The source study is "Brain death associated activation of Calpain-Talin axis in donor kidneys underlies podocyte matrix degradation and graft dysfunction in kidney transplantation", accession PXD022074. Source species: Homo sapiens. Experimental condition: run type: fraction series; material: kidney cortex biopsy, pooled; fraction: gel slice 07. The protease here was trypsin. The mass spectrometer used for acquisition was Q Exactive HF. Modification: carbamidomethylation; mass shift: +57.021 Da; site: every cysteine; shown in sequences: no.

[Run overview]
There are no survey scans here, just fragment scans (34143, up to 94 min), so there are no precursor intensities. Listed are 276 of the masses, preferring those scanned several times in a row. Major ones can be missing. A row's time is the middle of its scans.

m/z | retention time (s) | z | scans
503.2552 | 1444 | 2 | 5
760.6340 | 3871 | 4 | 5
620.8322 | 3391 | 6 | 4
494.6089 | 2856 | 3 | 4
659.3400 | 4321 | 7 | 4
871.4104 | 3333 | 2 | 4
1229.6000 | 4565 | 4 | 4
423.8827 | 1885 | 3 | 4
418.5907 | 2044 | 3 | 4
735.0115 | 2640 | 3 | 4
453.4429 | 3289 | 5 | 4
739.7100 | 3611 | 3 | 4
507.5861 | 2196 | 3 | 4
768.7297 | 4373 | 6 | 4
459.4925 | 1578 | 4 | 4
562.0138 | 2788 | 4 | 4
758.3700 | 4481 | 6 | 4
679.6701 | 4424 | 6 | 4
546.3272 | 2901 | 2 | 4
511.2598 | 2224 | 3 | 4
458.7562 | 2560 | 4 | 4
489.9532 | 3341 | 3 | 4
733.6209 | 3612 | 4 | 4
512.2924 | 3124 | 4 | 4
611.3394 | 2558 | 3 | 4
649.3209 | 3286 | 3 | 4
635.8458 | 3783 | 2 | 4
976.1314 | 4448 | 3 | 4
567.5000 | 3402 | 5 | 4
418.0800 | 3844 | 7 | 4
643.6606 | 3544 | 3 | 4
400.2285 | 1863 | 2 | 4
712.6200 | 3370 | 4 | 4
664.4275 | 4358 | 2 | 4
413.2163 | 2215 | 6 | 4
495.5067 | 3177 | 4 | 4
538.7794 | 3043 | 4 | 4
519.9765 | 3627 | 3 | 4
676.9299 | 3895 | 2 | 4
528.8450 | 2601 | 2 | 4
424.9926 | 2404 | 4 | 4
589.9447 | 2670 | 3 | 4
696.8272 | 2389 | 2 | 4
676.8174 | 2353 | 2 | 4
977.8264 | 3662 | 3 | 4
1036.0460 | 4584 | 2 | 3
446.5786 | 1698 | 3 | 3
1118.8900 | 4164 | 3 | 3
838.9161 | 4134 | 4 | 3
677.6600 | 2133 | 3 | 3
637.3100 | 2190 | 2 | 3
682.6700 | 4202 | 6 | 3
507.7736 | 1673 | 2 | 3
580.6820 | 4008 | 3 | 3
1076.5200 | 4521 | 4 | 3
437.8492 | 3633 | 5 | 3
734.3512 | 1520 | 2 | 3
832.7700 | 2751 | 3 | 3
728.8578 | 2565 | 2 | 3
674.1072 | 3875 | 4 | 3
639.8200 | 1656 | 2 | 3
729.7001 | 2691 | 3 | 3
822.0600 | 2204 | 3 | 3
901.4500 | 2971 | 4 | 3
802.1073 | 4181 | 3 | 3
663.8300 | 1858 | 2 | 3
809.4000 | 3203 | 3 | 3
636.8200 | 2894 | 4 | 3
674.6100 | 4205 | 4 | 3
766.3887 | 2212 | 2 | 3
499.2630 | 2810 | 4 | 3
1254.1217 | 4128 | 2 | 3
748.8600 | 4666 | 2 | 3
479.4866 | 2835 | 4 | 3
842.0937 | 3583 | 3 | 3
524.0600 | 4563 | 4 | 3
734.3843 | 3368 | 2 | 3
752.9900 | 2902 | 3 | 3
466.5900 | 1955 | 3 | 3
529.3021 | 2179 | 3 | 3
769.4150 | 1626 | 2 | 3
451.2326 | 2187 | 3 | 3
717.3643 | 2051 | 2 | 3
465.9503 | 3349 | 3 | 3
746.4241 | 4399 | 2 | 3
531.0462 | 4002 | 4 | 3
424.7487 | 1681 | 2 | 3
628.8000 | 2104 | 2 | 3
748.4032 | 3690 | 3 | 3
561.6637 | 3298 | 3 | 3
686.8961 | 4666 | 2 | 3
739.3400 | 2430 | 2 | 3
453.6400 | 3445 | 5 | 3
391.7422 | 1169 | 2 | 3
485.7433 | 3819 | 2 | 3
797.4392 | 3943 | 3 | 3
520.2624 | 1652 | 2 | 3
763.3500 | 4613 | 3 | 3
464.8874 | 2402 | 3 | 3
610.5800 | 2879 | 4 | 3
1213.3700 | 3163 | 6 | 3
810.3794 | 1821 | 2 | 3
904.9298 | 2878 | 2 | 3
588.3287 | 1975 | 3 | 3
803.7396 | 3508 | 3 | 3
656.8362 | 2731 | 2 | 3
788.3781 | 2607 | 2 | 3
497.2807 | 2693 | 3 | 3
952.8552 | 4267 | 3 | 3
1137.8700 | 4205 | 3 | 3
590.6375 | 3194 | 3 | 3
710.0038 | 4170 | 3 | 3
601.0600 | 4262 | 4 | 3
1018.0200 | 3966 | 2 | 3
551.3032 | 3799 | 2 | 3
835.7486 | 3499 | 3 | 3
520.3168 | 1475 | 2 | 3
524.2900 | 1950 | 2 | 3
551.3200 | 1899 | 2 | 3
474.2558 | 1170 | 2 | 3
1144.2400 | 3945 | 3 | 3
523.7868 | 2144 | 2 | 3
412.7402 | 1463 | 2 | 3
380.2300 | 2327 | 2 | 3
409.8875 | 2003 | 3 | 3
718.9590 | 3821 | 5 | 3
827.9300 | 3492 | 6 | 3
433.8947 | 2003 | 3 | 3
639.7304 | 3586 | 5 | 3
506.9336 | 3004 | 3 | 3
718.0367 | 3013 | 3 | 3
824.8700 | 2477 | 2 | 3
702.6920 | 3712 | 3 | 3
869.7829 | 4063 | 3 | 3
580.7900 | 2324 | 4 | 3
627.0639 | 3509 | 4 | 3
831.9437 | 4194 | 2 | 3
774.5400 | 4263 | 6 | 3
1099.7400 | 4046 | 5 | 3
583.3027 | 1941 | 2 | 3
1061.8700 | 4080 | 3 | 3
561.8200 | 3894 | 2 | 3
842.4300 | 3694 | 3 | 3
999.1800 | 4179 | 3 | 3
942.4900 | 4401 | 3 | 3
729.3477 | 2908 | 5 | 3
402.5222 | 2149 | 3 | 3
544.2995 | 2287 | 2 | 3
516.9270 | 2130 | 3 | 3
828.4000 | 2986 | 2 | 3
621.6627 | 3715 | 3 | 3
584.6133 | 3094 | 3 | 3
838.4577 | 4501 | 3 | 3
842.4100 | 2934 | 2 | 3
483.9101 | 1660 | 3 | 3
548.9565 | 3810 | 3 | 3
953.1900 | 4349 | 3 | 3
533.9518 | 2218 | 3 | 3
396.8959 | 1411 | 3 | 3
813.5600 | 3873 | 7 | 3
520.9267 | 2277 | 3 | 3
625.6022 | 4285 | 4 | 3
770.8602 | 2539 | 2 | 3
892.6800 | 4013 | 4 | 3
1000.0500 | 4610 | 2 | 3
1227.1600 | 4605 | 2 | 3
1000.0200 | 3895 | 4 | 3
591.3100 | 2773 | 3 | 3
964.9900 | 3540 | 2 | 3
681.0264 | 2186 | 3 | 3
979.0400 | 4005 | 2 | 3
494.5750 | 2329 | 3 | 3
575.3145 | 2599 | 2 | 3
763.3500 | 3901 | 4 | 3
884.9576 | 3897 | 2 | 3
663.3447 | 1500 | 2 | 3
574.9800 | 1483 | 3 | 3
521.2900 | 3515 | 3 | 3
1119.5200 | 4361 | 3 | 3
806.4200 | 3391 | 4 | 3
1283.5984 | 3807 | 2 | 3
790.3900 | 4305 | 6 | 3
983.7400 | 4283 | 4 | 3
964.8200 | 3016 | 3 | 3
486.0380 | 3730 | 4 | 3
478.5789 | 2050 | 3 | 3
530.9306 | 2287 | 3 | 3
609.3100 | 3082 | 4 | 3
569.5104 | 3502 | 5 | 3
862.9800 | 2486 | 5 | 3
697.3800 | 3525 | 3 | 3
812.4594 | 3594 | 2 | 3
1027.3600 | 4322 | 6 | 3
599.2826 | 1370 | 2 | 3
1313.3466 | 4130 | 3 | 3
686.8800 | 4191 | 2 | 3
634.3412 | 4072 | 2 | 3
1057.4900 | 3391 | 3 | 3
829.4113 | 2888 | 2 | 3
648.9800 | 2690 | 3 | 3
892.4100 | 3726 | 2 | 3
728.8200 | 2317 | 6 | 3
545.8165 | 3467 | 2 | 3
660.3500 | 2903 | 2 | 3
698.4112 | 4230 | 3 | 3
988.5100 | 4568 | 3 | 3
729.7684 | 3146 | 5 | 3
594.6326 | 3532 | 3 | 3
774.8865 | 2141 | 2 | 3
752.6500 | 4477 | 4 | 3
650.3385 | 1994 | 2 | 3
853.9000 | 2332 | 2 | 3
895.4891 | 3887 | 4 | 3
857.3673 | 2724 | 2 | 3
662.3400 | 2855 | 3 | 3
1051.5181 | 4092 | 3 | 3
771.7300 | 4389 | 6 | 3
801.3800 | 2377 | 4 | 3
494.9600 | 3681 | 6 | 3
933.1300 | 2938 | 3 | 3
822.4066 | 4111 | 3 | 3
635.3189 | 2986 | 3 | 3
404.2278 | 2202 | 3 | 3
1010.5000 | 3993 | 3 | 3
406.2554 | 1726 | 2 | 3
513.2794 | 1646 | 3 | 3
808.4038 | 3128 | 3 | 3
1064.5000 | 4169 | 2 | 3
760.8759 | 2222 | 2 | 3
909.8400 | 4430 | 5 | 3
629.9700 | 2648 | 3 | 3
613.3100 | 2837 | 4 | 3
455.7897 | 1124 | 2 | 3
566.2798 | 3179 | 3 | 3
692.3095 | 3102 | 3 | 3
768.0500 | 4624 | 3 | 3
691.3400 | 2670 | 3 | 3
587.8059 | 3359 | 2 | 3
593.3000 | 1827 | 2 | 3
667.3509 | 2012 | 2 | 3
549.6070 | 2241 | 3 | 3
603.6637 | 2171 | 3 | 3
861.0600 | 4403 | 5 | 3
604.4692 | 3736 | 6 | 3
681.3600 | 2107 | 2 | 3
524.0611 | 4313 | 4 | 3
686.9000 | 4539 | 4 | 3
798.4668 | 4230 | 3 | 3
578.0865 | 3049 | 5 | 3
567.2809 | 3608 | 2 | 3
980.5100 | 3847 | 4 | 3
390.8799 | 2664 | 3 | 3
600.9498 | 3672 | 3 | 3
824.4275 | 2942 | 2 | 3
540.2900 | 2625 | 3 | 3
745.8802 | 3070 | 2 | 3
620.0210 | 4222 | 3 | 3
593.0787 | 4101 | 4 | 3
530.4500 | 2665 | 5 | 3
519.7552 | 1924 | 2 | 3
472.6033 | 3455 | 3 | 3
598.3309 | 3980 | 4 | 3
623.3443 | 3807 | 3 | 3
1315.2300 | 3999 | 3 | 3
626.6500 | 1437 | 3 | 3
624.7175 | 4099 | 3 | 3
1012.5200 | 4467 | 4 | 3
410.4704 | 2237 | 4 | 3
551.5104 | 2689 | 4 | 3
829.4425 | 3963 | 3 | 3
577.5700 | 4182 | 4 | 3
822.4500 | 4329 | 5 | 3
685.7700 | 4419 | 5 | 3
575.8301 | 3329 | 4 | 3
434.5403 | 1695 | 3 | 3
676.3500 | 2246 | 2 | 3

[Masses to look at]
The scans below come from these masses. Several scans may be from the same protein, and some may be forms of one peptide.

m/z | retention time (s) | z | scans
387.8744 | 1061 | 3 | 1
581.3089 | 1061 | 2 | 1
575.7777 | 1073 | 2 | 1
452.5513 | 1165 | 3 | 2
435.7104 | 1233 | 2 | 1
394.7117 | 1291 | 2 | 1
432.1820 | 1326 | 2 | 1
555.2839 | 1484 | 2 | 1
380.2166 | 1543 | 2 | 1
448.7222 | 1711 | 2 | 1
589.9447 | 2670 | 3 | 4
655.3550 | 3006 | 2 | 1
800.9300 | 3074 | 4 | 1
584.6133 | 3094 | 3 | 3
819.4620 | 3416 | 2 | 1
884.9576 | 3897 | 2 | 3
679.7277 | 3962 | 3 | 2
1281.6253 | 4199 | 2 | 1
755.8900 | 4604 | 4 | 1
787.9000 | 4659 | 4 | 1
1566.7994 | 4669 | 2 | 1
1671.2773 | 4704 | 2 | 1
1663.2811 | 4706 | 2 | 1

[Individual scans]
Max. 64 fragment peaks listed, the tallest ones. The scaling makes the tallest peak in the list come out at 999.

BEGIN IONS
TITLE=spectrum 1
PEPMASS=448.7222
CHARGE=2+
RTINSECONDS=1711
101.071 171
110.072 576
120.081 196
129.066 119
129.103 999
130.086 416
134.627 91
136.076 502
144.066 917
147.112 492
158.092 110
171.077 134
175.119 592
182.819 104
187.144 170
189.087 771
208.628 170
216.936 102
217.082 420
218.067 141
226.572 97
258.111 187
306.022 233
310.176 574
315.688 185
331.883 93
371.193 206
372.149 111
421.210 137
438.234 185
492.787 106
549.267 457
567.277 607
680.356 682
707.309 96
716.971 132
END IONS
ID: DTIEQYK
ID confidence: firm
Source protein: Unconventional myosin-Id (MYO1D, O94832)
Ions assigned:
- 101.071: imm. Q
- 129.103: y1-H2O+
- 130.086: y1-NH3+
- 136.076: imm. Y
- 147.112: y1+
- 189.087: a2+
- 217.082: b2+
- 258.111: EQ internal
- 310.176: y2+
- 371.193: IEQ internal
- 421.210: y3-NH3+
- 438.234: y3+
- 549.267: y4-H2O+
- 567.277: y4+
- 680.356: y5+

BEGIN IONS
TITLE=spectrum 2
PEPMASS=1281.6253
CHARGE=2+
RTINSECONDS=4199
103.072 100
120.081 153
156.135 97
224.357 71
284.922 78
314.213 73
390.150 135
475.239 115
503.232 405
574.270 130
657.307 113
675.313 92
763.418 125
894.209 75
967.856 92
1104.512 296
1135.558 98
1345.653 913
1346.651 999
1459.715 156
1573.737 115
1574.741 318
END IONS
ID: (-17.03)-QMFLATWKDIPNENEAQFQIR
ID confidence: good
Source protein: AP-1 complex subunit beta-1 (AP1B1, Q10567)
Ions assigned:
- 120.081: imm. F
- 390.150: b3+
- 475.239: a4+
- 503.232: b4+
- 574.270: b5+
- 657.307: b6-H2O+
- 675.313: b6+
- 1104.512: b9+
- 1345.653: y11+
- 1346.651: y11+ isotope
- 1573.737: y13+

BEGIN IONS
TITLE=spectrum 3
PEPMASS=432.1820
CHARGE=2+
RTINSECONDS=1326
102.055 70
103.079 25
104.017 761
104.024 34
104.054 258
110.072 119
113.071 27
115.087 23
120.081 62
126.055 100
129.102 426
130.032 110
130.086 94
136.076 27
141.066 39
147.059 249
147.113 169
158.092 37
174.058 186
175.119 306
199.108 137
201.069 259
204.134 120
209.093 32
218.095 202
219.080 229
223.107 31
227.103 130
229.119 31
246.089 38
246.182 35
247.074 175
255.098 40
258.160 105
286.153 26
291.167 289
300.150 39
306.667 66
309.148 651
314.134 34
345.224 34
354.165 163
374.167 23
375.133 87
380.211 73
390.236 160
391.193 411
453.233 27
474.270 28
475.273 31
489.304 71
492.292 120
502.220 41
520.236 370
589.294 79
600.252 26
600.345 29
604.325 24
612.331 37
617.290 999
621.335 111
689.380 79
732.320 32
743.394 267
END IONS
ID: MDPESER
ID confidence: firm
Source protein: Pre-B-cell leukemia transcription factor-interacting protein 1 (PBXIP1, Q96AQ6)
Ions assigned:
- 102.055: imm. E
- 104.054: imm. M
- 158.092: y1-NH3+
- 175.119: y1+
- 219.080: a2+
- 247.074: b2+
- 286.153: y2-H2O+
- 309.148: y5++
- 314.134: PES internal
- 374.167: y3-NH3+
- 391.193: y3+
- 520.236: y4+
- 617.290: y5+
- 732.320: y6+

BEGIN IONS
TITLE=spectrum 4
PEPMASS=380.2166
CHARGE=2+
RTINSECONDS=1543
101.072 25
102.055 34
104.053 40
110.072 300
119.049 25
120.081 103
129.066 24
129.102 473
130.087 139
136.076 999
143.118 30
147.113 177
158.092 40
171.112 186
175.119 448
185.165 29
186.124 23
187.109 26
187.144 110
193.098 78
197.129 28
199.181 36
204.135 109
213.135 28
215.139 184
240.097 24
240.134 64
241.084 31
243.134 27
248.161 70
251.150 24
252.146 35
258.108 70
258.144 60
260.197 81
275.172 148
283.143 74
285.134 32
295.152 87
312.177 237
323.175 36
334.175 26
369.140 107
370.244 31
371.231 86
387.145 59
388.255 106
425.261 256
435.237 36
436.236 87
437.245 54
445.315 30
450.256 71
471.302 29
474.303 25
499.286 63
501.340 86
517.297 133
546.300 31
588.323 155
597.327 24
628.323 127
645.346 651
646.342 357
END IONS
ID: LEEAGIK
ID confidence: firm
Source protein: Terminal nucleotidyltransferase 5C (TENT5C, Q5VWP2)
Ions assigned:
- 102.055: imm. E
- 129.102: y1-H2O+
- 130.087: y1-NH3+
- 147.113: y1+
- 215.139: a2+
- 243.134: b2+
- 260.197: y2+
- 370.244: y4-H2O+
- 371.231: y4-NH3+
- 388.255: y4+
- 499.286: y5-H2O+
- 517.297: y5+
- 646.342: y6+

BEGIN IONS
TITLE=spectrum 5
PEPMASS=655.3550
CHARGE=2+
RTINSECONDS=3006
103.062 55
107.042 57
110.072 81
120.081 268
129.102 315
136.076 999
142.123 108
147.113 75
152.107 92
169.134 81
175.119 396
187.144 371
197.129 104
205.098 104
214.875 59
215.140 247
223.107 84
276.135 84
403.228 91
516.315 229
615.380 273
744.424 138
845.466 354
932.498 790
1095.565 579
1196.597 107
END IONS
ID: LTYSTEVLLDR
ID confidence: firm
Source protein: Microsomal triglyceride transfer protein large subunit (MTTP, P55157)
Ions assigned:
- 136.076: imm. Y
- 175.119: y1+
- 187.144: a2+
- 197.129: b2-H2O+
- 215.140: b2+
- 403.228: y3+
- 516.315: y4+
- 615.380: y5+
- 744.424: y6+
- 845.466: y7+
- 932.498: y8+
- 1095.565: y9+
- 1196.597: y10+

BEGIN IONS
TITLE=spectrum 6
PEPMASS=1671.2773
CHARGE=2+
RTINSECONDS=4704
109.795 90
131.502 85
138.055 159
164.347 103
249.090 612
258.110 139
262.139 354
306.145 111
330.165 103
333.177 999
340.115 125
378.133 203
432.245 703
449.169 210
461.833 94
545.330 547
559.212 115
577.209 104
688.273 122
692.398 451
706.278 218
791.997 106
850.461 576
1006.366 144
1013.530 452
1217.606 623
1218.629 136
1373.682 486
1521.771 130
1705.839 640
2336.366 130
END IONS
ID: M(+15.99)TEAQEDGQSTSELIGQFGVGFYSAFLVADK
ID confidence: good
Source protein: Endoplasmin (HSP90B1, P14625)
Ions assigned:
- 249.090: b2+
- 258.110: QE internal
- 262.139: y2+
- 306.145: SAF internal
- 330.165: SEL internal
- 333.177: y3+
- 378.133: b3+
- 432.245: y4+
- 449.169: b4+
- 545.330: y5+
- 559.212: b5-H2O+
- 692.398: y6+
- 706.278: b6+
- 850.461: y8+
- 1006.366: b9+
- 1013.530: y9+
- 1217.606: y11+
- 1705.839: y16+

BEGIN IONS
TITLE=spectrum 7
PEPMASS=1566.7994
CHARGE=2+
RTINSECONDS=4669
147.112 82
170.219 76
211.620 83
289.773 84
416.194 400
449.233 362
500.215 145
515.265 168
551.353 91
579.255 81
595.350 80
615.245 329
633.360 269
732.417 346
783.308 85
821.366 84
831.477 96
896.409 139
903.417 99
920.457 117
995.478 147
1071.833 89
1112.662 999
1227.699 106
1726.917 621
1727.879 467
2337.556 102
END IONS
ID: VAMNVYELSSAAGLPCEIDPALVVALSSQK
ID confidence: good
Source protein: Nck-associated protein 1 (NCKAP1, Q9Y2A7)
Ions assigned:
- 147.112: y1+
- 416.194: b4+
- 449.233: y4+
- 500.215: LPCE internal
- 515.265: b5+
- 551.353: PALVVA internal
- 615.245: PCEID internal
- 633.360: y6+
- 732.417: y7+
- 831.477: y8+
- 903.417: b8-NH3+
- 920.457: b8+
- 1112.662: y11+
- 1227.699: y12+
- 1726.917: y16+

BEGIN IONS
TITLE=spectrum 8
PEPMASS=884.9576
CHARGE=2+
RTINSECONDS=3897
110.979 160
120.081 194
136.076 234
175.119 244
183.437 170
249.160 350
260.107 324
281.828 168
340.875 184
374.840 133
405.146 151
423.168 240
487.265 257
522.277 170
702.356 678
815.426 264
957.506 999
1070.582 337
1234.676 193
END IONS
ID: YIMQYIAAITNPSQR
ID confidence: good
Source protein: Unconventional myosin-Id (MYO1D, O94832)
Ions assigned:
- 136.076: imm. Y
- 175.119: y1+
- 249.160: a2+
- 260.107: MQ internal
- 423.168: MQY internal
- 487.265: y4+
- 702.356: y6+
- 815.426: y7+
- 957.506: y9+
- 1070.582: y10+

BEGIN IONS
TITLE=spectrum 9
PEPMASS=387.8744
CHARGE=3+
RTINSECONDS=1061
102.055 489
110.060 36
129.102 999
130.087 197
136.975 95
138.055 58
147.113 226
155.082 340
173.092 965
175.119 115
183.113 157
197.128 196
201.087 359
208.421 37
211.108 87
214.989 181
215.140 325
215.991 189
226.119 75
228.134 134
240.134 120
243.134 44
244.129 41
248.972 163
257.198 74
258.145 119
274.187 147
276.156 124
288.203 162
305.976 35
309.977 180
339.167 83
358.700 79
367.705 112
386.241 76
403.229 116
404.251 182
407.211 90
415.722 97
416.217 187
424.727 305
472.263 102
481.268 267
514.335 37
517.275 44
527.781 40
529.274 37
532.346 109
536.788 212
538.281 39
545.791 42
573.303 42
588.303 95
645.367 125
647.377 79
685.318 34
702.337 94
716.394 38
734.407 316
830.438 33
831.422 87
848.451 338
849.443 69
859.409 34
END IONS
ID: AELNSDKKEK
ID confidence: firm
Source protein: AP-1 complex subunit beta-1 (AP1B1, Q10567)
Ions assigned:
- 102.055: imm. E
- 129.102: y1-H2O+
- 130.087: y1-NH3+
- 147.113: y1+
- 173.092: a2+
- 201.087: b2+
- 215.140: EL-CO internal
- 228.134: LN internal
- 243.134: EL internal
- 244.129: DK internal
- 257.198: KK internal
- 258.145: y2-H2O+
- 276.156: y2+
- 358.700: y6-H2O++
- 367.705: y6++
- 386.241: y3-H2O+
- 404.251: y3+
- 415.722: y7-H2O++
- 416.217: y7-NH3++
- 424.727: y7++
- 472.263: y8-H2O++
- 481.268: y8++
- 514.335: y4-H2O+
- 532.346: y4+
- 536.788: y9-H2O++
- 545.791: y9++
- 647.377: y5+
- 716.394: y6-H2O+
- 734.407: y6+
- 830.438: y7-H2O+
- 831.422: y7-NH3+
- 848.451: y7+

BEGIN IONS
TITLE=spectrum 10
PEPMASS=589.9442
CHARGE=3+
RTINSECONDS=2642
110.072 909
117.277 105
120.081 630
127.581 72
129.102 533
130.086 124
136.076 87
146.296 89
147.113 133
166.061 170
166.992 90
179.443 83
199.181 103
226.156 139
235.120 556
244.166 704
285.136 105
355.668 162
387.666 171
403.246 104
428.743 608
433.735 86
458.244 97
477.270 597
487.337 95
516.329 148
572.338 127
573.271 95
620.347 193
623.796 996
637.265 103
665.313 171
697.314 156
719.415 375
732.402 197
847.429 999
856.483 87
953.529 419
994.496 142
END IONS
ID: RVFITDDFHDM(+15.99)MPK
ID confidence: good
Alternative assignments: RVFITDDFHDMM(+15.99)PK (speculative)
Source protein: Endoplasmin (HSP90B1, P14625)
Ions assigned (top candidate):
- 110.072: imm. H
- 120.081: b2-NH3++
- 129.102: y1-H2O+
- 130.086: y1-NH3+
- 147.113: y1+
- 226.156: y2-H2O+
- 244.166: y2+
- 285.136: FH internal
- 355.668: y6-CH4SO++
- 387.666: y6++
- 403.246: b3+
- 458.244: y4-CH4SO+
- 516.329: b4+
- 573.271: y5-CH4SO+
- 623.796: b10++
- 637.265: y5+
- 697.314: b11++
- 732.402: b6+
- 847.429: b7+
- 994.496: b8+

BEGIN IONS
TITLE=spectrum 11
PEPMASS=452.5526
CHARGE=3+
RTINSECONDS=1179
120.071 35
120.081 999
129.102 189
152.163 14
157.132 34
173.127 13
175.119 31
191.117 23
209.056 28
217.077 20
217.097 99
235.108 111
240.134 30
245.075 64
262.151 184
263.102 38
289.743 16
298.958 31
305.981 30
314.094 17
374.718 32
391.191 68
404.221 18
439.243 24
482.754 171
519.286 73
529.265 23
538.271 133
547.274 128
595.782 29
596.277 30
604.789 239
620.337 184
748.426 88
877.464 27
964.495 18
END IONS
ID: FDESEKTKESR
ID confidence: firm
Source protein: Endoplasmin (HSP90B1, P14625)
Ions assigned:
- 120.081: imm. F
- 175.119: y1+
- 235.108: a2+
- 245.075: DE internal
- 262.151: y2+
- 263.102: b2+
- 374.718: y6++
- 391.191: y3+
- 439.243: y7++
- 482.754: y8++
- 519.286: y4+
- 538.271: y9-H2O++
- 547.274: y9++
- 595.782: y10-H2O++
- 596.277: y10-NH3++
- 604.789: y10++
- 620.337: y5+
- 748.426: y6+
- 877.464: y7+
- 964.495: y8+

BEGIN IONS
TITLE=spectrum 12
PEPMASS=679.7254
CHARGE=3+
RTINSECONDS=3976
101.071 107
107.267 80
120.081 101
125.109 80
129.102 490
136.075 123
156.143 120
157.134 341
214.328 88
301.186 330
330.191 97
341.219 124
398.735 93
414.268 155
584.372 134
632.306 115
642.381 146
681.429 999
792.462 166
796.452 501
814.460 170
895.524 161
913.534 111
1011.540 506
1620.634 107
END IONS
ID: SALKELATVLSDQPGLLGPK
ID confidence: good
Source protein: Nck-associated protein 1 (NCKAP1, Q9Y2A7)
Ions assigned:
- 101.071: imm. Q
- 129.102: y1-H2O+
- 301.186: y3+
- 341.219: y7++
- 398.735: b8-H2O++
- 414.268: y4+
- 584.372: y6+
- 642.381: b6+
- 681.429: y7+
- 792.462: y8-NH3+
- 796.452: b8-H2O+
- 814.460: b8+
- 895.524: b9-H2O+
- 913.534: b9+
- 1011.540: y10+

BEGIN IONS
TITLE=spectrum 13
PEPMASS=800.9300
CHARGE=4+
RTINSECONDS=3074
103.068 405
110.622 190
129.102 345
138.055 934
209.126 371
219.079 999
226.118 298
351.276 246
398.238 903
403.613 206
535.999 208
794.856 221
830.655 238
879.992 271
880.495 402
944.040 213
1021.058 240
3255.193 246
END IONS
ID: AM(+15.99)AAAAQDKGQVGPGAGPLELEGVKVPLEPGPK via the M+2 peak
ID confidence: tentative
Source protein: Vasorin (VASN, Q6EMK4), if the peptide is right
Ions assigned:
- 129.102: y1-H2O+
- 219.079: b2+
- 226.118: b3-CH4SO+
- 398.238: y4+
- 879.992: y17++
- 880.495: y17++ isotope
- 944.040: y19++
- 1021.058: y21++

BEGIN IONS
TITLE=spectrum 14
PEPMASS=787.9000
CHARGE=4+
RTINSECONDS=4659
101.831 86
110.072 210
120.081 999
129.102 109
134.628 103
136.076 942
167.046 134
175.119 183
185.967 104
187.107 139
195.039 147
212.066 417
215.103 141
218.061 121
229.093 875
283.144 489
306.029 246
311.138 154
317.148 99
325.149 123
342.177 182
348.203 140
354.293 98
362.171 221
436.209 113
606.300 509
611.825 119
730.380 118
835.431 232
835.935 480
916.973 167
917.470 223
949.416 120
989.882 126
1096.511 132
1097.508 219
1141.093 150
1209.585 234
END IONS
ID: NNIDVFYFSTLYPLHILFVEDGKMDR via the M+2 peak
ID confidence: good
Source protein: AP-1 complex subunit beta-1 (AP1B1, Q10567)
Ions assigned:
- 110.072: imm. H
- 120.081: imm. F
- 136.076: imm. Y
- 175.119: y1+
- 187.107: DV-CO internal
- 212.066: b2-NH3+
- 215.103: DV internal
- 229.093: b2+
- 283.144: FY-CO internal
- 311.138: FY internal
- 317.148: y8+++
- 325.149: b3-NH3+
- 342.177: b3+
- 348.203: PLH internal
- 362.171: DVF internal
- 606.300: y5+
- 730.380: y12++
- 835.431: y14++
- 835.935: y14++ isotope
- 916.973: y15++
- 917.470: y15++ isotope
- 1096.511: y9+
- 1097.508: y9+ isotope
- 1141.093: y19++
- 1209.585: y10+

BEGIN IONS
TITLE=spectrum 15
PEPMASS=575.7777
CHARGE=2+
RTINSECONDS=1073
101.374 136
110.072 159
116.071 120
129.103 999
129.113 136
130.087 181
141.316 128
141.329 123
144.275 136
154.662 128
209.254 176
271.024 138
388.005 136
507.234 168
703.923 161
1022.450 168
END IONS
ID: KSGSFHSSGEK
ID confidence: tentative
Source protein: Pre-B-cell leukemia transcription factor-interacting protein 1 (PBXIP1, Q96AQ6), if the peptide is right
Ions assigned:
- 110.072: imm. H
- 129.103: y1-H2O+
- 130.087: y1-NH3+
- 507.234: y5+
- 1022.450: y10+

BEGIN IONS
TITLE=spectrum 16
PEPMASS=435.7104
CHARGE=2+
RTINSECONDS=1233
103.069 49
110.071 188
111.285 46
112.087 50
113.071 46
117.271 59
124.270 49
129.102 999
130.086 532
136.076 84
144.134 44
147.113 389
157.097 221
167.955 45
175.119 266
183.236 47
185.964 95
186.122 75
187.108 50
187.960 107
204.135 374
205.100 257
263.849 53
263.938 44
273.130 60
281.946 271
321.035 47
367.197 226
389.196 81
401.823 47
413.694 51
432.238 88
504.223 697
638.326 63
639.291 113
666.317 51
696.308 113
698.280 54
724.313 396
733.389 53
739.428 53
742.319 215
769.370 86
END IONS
ID: TMRDYGK
ID confidence: firm
Source protein: Unconventional myosin-Id (MYO1D, O94832)
Ions assigned:
- 112.087: imm. R-NH3
- 129.102: y1-H2O+
- 130.086: y1-NH3+
- 136.076: imm. Y
- 147.113: y1+
- 186.122: y2-H2O+
- 187.108: y2-NH3+
- 204.135: y2+
- 205.100: a2+
- 367.197: y3+
- 389.196: b3+
- 504.223: b4+
- 638.326: y5+
- 696.308: a6+
- 724.313: b6+
- 769.370: y6+

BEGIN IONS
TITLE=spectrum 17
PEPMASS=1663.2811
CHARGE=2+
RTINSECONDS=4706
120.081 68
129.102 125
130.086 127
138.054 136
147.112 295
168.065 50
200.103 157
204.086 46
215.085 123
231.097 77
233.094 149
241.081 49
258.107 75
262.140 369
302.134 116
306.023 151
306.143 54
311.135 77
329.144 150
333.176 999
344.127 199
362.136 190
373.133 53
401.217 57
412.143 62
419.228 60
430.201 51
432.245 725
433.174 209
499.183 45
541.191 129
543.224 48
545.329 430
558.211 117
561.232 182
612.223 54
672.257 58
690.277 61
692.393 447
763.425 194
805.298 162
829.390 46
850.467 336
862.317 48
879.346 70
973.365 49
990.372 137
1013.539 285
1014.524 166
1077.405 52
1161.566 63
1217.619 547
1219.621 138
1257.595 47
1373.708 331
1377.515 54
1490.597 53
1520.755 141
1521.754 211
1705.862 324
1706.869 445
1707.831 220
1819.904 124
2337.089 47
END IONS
Against scan 6, this peptide measures about 15.99 Da lighter. Recurring here: scan 6's y3+, y4+, y5+, y6+, y8+, y9+, y11+ and y16+. Moved by the same mass: that scan's b2+ to 233.094, b3+ to 362.136, b4+ to 433.174, b6+ to 690.277, b9+ to 990.372.
ID: MTEAQEDGQSTSELIGQFGVGFYSAFLVADK
ID confidence: firm
Source protein: Endoplasmin (HSP90B1, P14625)
Ions assigned:
- 120.081: imm. F
- 129.102: y1-H2O+
- 130.086: y1-NH3+
- 147.112: y1+
- 200.103: AQ internal
- 215.085: b2-H2O+
- 231.097: TE internal
- 233.094: b2+
- 258.107: QE internal
- 262.140: y2+
- 302.134: TEA internal
- 306.143: SAF internal
- 311.135: FY internal
- 329.144: EAQ internal
- 333.176: y3+
- 344.127: b3-H2O+
- 362.136: b3+
- 373.133: QED internal
- 419.228: SAFL internal
- 432.245: y4+
- 433.174: b4+
- 543.224: b5-H2O+
- 545.329: y5+
- 561.232: b5+
- 672.257: b6-H2O+
- 690.277: b6+
- 692.393: y6+
- 763.425: y7+
- 805.298: b7+
- 850.467: y8+
- 862.317: b8+
- 973.365: b9-NH3+
- 990.372: b9+
- 1013.539: y9+
- 1077.405: b10+
- 1217.619: y11+
- 1373.708: y13+
- 1377.515: b13-NH3+
- 1490.597: b14-NH3+
- 1520.755: y14+
- 1521.754: y14+ isotope
- 1705.862: y16+
- 1706.869: y16+ isotope

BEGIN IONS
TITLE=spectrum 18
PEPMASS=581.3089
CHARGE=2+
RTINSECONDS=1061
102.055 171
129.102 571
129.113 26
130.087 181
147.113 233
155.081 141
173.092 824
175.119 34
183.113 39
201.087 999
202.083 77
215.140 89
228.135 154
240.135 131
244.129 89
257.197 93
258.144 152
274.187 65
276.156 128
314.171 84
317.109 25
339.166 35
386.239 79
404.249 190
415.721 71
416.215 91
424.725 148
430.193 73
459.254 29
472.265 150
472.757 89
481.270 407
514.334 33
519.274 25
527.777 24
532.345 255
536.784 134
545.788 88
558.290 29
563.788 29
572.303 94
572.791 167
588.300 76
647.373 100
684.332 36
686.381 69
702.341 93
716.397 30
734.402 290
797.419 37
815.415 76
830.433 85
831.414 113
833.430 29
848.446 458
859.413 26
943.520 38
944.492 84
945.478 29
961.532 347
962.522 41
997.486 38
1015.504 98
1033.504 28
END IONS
The same neutral mass as scan 9, in a different charge state and at about the same time. Recurring here: that scan's y3+, y4+, y5+, y6+, y7+, y7++, y8++ and y9++.
ID: AELNSDKKEK
ID confidence: firm
Source protein: AP-1 complex subunit beta-1 (AP1B1, Q10567)
Ions assigned:
- 102.055: imm. E
- 129.102: y1-H2O+
- 130.087: y1-NH3+
- 147.113: y1+
- 173.092: a2+
- 201.087: b2+
- 202.083: NS internal
- 228.135: LN internal
- 244.129: DK internal
- 257.197: KK internal
- 258.144: y2-H2O+
- 276.156: y2+
- 314.171: b3+
- 317.109: NSD internal
- 386.239: y3-H2O+
- 404.249: y3+
- 415.721: y7-H2O++
- 416.215: y7-NH3++
- 424.725: y7++
- 430.193: LNSD internal
- 459.254: SDKK internal
- 472.265: y8-H2O++
- 472.757: y8-NH3++
- 481.270: y8++
- 514.334: y4-H2O+
- 532.345: y4+
- 536.784: y9-H2O++
- 545.788: y9++
- 572.303: precursor-H2O++
- 572.791: precursor-NH3++
- 647.373: y5+
- 716.397: y6-H2O+
- 734.402: y6+
- 830.433: y7-H2O+
- 831.414: y7-NH3+
- 848.446: y7+
- 943.520: y8-H2O+
- 961.532: y8+
- 997.486: b9-H2O+
- 1015.504: b9+

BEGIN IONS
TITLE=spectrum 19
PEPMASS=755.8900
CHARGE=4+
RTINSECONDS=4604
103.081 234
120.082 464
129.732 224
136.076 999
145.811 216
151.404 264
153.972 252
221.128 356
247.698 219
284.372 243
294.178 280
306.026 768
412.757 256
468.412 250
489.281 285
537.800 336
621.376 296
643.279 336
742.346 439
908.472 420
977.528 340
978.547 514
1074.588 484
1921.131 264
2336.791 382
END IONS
ID: HYAGDVVYSVIGFIDKNKDTLFQDFK via the M+1 peak
ID confidence: tentative
Source protein: Unconventional myosin-Id (MYO1D, O94832), if the peptide is right
Ions assigned:
- 120.082: imm. F
- 136.076: imm. Y
- 294.178: y2+
- 643.279: b6+
- 742.346: b7+
- 908.472: y15++

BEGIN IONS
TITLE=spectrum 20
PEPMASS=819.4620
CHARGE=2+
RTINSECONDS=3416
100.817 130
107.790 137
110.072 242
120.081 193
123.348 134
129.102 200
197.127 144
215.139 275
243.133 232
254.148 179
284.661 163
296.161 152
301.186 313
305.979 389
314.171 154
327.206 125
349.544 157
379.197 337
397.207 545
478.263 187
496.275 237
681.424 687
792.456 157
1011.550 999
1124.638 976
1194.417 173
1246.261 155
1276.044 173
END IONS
Against scan 12, this peptide measures about 399.24 Da lighter. Recurring here: that scan's y3+, y7+ and y10+. Shifted by that mass: that scan's b6+ to 243.133 (b2+ here).
ID: ELATVLSDQPGLLGPK
ID confidence: good
Source protein: Nck-associated protein 1 (NCKAP1, Q9Y2A7)
Ions assigned:
- 129.102: y1-H2O+
- 215.139: a2+
- 243.133: b2+
- 296.161: b3-H2O+
- 301.186: y3+
- 314.171: b3+
- 397.207: b4-H2O+
- 496.275: b5-H2O+
- 681.424: y7+
- 792.456: y8-NH3+
- 1011.550: y10+
- 1124.638: y11+

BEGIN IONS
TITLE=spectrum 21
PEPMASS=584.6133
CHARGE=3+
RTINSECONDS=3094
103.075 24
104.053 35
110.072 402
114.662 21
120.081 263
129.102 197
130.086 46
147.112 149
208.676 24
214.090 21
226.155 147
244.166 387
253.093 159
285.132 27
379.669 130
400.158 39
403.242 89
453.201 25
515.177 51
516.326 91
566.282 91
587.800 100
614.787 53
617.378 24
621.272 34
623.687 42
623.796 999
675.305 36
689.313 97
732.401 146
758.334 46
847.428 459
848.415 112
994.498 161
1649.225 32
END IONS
Relative to scan 10, the neutral mass is about 15.99 Da lighter. The peaks in common include that scan's b3+, b4+, b6+, b7+, b8+, b10++, y1+ and y2+. Shifted by that mass, divided by the ion's charge: scan 10's b11++ to 689.313, y5+ to 621.272, y6++ to 379.669.
ID: RVFITDDFHDMMPK
ID confidence: firm
Source protein: Endoplasmin (HSP90B1, P14625)
Ions assigned:
- 104.053: imm. M
- 110.072: imm. H
- 120.081: b2-NH3++
- 129.102: y1-H2O+
- 130.086: y1-NH3+
- 147.112: y1+
- 226.155: y2-H2O+
- 244.166: y2+
- 253.093: HD internal
- 285.132: FH internal
- 379.669: y6++
- 400.158: DFH internal
- 403.242: b3+
- 453.201: y7++
- 516.326: b4+
- 566.282: b9++
- 614.787: b10-H2O++
- 617.378: b5+
- 621.272: y5+
- 623.796: b10++
- 675.305: y11++
- 689.313: b11++
- 732.401: b6+
- 758.334: y6+
- 847.428: b7+
- 994.498: b8+

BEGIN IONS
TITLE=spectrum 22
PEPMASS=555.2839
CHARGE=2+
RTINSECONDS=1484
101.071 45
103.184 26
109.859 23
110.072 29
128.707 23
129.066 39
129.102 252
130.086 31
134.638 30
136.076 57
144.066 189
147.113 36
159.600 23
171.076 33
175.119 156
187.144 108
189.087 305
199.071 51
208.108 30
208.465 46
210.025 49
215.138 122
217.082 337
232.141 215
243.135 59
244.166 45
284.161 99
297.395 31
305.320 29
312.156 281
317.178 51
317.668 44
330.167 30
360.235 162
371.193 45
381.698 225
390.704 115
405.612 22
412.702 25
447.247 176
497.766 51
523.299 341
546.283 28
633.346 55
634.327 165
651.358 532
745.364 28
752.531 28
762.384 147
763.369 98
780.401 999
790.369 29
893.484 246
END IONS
Compared with scan 1, the neutral mass is about 213.12 Da heavier. Recurring here: scan 1's b2+. Shifted by that mass: that scan's y1+ to 360.235 (y3+ here), y2+ to 523.299 (y4+ here), y3+ to 651.358 (y5+ here), y4+ to 780.401 (y6+ here), y5+ to 893.484 (y7+ here).
ID: DTIEQYKGR
ID confidence: firm
Source protein: Unconventional myosin-Id (MYO1D, O94832)
Ions assigned:
- 101.071: imm. Q
- 136.076: imm. Y
- 175.119: y1+
- 187.144: TI-CO internal
- 189.087: a2+
- 199.071: b2-H2O+
- 215.138: TI internal
- 217.082: b2+
- 232.141: y2+
- 243.135: IE internal
- 312.156: b3-H2O+
- 317.668: y5-NH3++
- 330.167: b3+
- 360.235: y3+
- 371.193: IEQ internal
- 381.698: y6-H2O++
- 390.704: y6++
- 447.247: y7++
- 497.766: y8++
- 523.299: y4+
- 546.283: precursor-H2O++
- 634.327: y5-NH3+
- 651.358: y5+
- 762.384: y6-H2O+
- 763.369: y6-NH3+
- 780.401: y6+
- 893.484: y7+

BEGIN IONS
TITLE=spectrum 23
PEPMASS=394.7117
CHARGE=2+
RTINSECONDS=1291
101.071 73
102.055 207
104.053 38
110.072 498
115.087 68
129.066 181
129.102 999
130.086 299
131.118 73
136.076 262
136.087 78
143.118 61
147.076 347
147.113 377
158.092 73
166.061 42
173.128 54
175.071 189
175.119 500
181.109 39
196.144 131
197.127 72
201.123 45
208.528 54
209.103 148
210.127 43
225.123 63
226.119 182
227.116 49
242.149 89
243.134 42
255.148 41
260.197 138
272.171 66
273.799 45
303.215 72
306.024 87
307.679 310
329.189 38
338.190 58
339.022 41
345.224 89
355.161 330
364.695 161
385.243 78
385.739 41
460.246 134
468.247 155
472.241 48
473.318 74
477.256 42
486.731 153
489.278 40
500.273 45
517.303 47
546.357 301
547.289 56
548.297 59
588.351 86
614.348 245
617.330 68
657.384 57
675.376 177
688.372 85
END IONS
ID: SSPQEIK
ID confidence: good
Source protein: Ubiquitin conjugation factor E4 A (UBE4A, Q14139)
Ions assigned:
- 101.071: imm. Q
- 102.055: imm. E
- 129.102: y1-H2O+
- 130.086: y1-NH3+
- 147.076: a2+
- 147.113: y1+
- 175.071: b2+
- 260.197: y2+
- 307.679: y5++
- 355.161: PQE internal
- 468.247: PQEI internal
- 500.273: y4-NH3+
- 517.303: y4+
- 614.348: y5+

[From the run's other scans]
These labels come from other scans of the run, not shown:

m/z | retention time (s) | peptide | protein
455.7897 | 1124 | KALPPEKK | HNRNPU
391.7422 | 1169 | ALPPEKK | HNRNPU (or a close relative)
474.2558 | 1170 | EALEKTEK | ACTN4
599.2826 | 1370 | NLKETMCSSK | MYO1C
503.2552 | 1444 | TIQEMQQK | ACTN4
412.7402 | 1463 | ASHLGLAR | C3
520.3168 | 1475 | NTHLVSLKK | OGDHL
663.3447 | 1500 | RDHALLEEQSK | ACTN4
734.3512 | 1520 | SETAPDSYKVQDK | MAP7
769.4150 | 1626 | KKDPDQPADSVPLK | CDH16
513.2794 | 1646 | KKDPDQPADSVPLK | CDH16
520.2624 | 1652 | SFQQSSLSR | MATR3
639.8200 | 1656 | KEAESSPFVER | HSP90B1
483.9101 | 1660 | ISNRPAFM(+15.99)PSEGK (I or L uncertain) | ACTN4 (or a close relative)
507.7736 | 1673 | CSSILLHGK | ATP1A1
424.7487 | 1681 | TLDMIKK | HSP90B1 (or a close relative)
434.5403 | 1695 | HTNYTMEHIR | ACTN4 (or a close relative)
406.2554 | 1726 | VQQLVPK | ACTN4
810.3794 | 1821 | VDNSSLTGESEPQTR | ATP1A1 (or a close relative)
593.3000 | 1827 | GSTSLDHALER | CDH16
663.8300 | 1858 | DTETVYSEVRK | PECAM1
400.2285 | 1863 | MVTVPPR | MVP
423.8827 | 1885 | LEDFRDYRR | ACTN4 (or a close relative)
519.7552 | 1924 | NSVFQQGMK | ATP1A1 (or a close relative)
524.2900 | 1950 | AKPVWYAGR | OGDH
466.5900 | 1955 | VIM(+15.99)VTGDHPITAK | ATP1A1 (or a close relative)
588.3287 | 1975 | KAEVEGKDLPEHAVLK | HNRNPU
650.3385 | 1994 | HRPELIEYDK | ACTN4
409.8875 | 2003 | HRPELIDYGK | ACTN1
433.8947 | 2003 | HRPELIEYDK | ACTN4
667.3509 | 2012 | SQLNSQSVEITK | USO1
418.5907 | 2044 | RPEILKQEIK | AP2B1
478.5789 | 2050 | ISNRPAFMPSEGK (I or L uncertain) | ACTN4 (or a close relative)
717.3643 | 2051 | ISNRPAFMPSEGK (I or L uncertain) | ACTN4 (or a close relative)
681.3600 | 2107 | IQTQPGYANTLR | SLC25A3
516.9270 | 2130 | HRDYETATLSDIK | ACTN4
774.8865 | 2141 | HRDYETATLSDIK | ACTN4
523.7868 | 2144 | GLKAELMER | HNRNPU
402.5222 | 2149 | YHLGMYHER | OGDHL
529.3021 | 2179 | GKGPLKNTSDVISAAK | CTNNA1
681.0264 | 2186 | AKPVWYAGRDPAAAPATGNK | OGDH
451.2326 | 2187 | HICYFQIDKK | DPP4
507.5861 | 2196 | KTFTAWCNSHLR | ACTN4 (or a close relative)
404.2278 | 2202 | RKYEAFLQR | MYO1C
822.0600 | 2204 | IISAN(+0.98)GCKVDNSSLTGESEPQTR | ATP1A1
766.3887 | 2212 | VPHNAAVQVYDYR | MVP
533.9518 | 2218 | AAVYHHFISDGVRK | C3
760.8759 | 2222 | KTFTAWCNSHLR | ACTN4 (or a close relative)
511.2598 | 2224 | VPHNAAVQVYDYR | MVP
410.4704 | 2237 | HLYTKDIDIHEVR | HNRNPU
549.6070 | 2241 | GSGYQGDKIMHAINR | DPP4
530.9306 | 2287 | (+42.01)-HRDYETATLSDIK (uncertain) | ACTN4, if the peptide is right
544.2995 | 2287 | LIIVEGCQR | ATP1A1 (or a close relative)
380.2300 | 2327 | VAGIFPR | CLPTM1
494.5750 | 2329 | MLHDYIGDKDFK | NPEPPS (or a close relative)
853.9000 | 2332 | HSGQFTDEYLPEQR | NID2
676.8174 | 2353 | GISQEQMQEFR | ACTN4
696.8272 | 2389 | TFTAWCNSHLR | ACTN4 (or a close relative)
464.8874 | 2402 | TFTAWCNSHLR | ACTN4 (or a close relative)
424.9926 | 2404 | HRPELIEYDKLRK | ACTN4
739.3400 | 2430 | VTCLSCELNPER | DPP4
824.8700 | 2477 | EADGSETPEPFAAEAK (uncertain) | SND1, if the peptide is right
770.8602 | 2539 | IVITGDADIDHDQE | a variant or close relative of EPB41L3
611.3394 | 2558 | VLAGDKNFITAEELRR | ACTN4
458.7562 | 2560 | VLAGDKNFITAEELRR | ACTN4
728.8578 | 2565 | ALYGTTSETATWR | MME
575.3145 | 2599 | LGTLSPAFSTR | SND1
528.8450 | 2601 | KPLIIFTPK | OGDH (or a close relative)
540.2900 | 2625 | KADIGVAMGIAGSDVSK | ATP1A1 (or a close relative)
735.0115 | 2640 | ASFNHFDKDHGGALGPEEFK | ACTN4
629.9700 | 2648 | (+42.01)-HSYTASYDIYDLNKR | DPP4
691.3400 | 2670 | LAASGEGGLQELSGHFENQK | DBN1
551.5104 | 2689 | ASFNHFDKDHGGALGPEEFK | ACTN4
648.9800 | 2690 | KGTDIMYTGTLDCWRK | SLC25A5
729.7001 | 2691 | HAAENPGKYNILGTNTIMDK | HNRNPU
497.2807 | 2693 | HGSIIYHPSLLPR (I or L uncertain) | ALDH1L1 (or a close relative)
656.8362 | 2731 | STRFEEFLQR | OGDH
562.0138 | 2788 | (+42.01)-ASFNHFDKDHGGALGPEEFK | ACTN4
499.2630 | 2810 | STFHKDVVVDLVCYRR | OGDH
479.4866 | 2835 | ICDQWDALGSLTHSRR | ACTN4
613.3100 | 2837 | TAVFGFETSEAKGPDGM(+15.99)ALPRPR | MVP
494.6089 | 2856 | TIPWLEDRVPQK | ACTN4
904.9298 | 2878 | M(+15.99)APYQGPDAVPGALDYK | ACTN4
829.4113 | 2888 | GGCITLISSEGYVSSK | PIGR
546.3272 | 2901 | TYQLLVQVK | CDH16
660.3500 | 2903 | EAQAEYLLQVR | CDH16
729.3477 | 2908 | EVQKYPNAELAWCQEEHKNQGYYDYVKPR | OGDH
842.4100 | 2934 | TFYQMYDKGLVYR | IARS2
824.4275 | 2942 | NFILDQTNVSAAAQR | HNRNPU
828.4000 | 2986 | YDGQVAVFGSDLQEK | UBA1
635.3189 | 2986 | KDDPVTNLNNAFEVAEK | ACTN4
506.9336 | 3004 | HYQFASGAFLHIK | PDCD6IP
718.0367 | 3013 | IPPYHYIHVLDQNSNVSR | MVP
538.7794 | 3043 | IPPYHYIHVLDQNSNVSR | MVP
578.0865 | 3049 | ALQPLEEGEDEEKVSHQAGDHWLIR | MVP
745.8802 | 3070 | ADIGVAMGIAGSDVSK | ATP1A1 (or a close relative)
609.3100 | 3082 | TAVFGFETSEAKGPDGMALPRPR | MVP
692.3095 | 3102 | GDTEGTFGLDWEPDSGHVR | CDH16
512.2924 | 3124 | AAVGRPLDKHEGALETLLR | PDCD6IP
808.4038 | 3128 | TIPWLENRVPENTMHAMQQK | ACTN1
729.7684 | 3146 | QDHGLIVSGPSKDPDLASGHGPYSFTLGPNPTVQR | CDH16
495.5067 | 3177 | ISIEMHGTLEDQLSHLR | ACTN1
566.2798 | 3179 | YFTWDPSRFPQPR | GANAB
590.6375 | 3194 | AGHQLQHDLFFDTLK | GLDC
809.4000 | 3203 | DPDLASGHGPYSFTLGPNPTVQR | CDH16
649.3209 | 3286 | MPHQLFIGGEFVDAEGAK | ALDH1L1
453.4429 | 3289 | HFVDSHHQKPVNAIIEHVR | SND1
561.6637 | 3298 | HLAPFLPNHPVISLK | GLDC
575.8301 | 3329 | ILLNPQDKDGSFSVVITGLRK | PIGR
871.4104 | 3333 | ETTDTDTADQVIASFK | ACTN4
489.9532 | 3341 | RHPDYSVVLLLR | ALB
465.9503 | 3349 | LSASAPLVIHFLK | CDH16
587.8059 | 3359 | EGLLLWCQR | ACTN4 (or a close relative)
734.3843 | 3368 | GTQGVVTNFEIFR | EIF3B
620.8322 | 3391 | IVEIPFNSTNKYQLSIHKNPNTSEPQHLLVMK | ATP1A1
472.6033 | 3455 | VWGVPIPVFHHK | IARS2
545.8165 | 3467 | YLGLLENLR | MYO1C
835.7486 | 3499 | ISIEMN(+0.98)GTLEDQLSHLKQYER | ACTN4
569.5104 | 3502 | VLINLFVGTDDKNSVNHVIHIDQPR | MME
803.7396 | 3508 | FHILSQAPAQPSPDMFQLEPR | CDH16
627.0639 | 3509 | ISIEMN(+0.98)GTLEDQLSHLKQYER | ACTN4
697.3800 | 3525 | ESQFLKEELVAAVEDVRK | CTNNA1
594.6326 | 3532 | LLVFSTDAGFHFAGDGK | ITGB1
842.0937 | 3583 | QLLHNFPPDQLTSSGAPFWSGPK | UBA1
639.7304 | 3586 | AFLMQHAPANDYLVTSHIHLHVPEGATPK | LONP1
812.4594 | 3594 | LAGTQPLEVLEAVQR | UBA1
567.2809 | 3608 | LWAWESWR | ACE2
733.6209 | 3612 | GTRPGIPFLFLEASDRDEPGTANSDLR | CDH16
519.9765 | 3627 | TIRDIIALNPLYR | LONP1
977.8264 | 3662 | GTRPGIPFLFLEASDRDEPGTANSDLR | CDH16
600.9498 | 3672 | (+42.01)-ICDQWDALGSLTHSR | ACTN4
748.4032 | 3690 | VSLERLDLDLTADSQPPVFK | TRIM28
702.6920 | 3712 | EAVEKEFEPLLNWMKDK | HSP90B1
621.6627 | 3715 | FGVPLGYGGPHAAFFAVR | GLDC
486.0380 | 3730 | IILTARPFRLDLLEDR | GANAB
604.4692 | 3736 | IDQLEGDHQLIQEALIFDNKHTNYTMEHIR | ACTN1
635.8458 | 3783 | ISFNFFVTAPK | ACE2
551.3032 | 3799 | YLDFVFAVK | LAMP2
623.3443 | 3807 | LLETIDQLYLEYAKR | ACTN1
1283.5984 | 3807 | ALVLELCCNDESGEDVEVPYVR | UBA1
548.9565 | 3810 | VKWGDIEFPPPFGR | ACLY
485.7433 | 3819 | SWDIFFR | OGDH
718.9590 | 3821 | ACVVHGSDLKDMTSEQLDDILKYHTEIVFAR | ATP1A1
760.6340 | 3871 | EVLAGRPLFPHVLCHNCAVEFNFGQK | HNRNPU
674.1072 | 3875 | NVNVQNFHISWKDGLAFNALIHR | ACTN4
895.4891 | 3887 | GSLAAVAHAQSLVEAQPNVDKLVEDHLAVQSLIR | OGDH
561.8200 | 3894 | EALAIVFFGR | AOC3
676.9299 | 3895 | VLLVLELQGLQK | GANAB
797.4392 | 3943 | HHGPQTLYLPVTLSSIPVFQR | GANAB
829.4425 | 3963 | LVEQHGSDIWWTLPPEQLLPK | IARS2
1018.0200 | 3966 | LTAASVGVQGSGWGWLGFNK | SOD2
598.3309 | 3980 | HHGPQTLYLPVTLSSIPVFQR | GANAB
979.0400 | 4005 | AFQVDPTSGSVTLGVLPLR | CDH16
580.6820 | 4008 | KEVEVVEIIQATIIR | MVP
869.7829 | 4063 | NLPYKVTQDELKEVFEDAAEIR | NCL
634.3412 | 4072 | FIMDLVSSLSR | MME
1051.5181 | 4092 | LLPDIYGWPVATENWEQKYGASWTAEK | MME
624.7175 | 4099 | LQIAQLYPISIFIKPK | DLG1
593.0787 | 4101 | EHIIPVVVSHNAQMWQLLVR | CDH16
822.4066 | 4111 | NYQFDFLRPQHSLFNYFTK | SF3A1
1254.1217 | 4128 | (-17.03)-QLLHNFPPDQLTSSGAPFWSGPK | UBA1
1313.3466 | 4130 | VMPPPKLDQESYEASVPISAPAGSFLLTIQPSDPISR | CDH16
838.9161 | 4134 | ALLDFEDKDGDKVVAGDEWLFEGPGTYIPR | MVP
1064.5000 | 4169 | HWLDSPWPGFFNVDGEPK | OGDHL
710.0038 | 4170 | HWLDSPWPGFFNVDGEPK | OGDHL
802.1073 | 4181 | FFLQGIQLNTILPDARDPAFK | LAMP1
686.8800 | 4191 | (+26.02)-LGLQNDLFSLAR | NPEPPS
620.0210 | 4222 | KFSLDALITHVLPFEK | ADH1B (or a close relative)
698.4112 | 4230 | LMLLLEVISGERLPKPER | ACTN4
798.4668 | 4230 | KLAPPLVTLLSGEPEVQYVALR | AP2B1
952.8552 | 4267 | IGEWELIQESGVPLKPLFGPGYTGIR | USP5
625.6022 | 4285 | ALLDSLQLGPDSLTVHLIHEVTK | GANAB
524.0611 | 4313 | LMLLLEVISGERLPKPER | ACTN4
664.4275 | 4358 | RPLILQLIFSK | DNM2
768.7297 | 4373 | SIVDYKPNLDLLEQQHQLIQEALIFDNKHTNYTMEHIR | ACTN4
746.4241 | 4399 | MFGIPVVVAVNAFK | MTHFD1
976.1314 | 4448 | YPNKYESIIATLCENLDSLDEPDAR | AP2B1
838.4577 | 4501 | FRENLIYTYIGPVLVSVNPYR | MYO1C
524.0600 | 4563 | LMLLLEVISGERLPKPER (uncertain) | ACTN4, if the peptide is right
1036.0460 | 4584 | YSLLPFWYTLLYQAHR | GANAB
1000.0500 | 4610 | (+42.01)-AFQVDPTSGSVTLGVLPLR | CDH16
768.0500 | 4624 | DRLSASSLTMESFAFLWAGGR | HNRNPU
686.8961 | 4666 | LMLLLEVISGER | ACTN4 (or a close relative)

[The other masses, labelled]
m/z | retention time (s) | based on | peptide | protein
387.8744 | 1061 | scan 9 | AELNSDKKEK | AP1B1
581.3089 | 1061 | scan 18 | AELNSDKKEK | AP1B1
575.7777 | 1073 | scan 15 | KSGSFHSSGEK (uncertain) | PBXIP1, if the peptide is right
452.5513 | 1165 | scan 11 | FDESEKTKESR | HSP90B1
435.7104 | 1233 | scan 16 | TMRDYGK | MYO1D
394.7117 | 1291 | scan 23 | SSPQEIK | UBE4A
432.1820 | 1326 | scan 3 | MDPESER | PBXIP1
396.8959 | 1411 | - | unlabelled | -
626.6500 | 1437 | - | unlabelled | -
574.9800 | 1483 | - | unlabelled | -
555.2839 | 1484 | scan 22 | DTIEQYKGR | MYO1D
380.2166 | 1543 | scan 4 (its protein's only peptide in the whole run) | LEEAGIK | TENT5C (rests on one peptide)
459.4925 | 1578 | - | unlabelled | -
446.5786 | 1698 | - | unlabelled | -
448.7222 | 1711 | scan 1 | DTIEQYK | MYO1D
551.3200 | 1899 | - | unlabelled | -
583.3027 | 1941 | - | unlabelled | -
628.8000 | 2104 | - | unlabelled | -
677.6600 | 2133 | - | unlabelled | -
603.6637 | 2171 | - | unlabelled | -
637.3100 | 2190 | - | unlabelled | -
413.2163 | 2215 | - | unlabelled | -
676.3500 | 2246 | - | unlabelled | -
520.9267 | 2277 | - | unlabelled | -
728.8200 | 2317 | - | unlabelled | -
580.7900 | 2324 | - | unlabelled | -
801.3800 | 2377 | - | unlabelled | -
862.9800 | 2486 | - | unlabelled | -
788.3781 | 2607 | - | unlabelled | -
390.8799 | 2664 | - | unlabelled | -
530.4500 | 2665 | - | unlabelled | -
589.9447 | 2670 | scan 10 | RVFITDDFHDM(+15.99)MPK (site uncertain) | HSP90B1
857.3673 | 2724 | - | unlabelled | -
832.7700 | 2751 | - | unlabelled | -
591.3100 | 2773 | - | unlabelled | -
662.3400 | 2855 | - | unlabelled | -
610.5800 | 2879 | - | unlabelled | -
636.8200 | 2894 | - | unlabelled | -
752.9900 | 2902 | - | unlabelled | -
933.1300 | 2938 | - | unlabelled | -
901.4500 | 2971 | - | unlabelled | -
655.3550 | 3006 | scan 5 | LTYSTEVLLDR | MTTP
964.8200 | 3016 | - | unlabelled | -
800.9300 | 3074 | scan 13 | AM(+15.99)AAAAQDKGQVGPGAGPLELEGVKVPLEPGPK via the M+2 peak (uncertain) | VASN, if the peptide is right
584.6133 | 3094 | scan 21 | RVFITDDFHDMMPK | HSP90B1
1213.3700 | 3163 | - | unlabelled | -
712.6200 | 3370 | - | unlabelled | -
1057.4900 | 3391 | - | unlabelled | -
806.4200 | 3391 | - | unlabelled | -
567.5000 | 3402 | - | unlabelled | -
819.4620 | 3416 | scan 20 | ELATVLSDQPGLLGPK | NCKAP1
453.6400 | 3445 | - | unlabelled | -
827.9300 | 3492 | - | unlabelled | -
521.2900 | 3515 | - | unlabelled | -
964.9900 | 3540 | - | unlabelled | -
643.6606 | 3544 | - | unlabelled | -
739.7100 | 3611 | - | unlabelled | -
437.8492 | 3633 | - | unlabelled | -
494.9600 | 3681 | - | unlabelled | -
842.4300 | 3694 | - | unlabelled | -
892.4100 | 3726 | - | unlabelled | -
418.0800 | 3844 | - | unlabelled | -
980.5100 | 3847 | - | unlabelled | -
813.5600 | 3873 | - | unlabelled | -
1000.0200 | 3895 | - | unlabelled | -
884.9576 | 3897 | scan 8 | YIMQYIAAITNPSQR | MYO1D
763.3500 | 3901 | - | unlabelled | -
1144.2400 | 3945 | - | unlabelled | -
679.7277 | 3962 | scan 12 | SALKELATVLSDQPGLLGPK | NCKAP1
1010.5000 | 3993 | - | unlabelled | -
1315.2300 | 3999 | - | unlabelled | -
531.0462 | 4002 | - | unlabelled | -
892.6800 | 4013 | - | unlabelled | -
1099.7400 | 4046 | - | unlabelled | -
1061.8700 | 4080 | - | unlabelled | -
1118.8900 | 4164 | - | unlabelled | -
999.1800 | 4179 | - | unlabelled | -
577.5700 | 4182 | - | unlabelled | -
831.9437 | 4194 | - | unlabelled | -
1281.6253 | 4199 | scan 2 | (-17.03)-QMFLATWKDIPNENEAQFQIR | AP1B1
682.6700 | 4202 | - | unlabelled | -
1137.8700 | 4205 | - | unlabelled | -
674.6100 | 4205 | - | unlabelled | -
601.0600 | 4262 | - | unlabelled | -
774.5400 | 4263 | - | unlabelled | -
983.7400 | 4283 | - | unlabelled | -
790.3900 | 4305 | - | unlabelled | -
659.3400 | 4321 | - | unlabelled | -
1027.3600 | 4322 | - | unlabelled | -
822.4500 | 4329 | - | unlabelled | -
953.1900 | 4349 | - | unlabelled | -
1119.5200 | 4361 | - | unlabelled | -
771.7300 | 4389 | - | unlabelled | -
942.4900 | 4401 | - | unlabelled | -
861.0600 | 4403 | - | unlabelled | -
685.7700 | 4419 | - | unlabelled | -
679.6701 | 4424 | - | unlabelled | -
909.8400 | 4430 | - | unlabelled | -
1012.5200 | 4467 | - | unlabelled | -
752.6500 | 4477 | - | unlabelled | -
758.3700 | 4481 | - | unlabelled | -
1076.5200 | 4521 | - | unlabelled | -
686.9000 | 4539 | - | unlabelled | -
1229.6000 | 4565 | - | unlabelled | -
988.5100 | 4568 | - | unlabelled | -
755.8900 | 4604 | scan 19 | HYAGDVVYSVIGFIDKNKDTLFQDFK via the M+1 peak (uncertain) | MYO1D, if the peptide is right
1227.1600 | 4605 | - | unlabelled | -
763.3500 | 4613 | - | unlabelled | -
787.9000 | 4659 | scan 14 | NNIDVFYFSTLYPLHILFVEDGKMDR via the M+2 peak | AP1B1
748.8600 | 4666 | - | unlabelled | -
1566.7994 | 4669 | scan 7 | VAMNVYELSSAAGLPCEIDPALVVALSSQK | NCKAP1
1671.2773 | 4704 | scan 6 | M(+15.99)TEAQEDGQSTSELIGQFGVGFYSAFLVADK | HSP90B1
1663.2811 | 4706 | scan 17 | MTEAQEDGQSTSELIGQFGVGFYSAFLVADK | HSP90B1

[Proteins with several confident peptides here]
- Scans 1, 8, 16 and 22: 4 peptides of Unconventional myosin-Id (MYO1D, O94832). These scans cover residues 61-69, 114-128 and 752-758 of its 1006 residues. Scan 19 may belong here too.
- Scans 2, 9, 14 and 18: 3 peptides of AP-1 complex subunit beta-1 (AP1B1, Q10567). These scans cover residues 20-29 and 818-864 of its 949 residues.
- Scans 6, 10, 11, 17 and 21: 3 peptides of Endoplasmin (HSP90B1, P14625). These scans cover residues 178-208, 415-428 and 598-608 of its 803 residues.
- Scans 7, 12 and 20: 3 peptides of Nck-associated protein 1 (NCKAP1, Q9Y2A7). These scans cover residues 348-367 and 954-983 of its 1128 residues.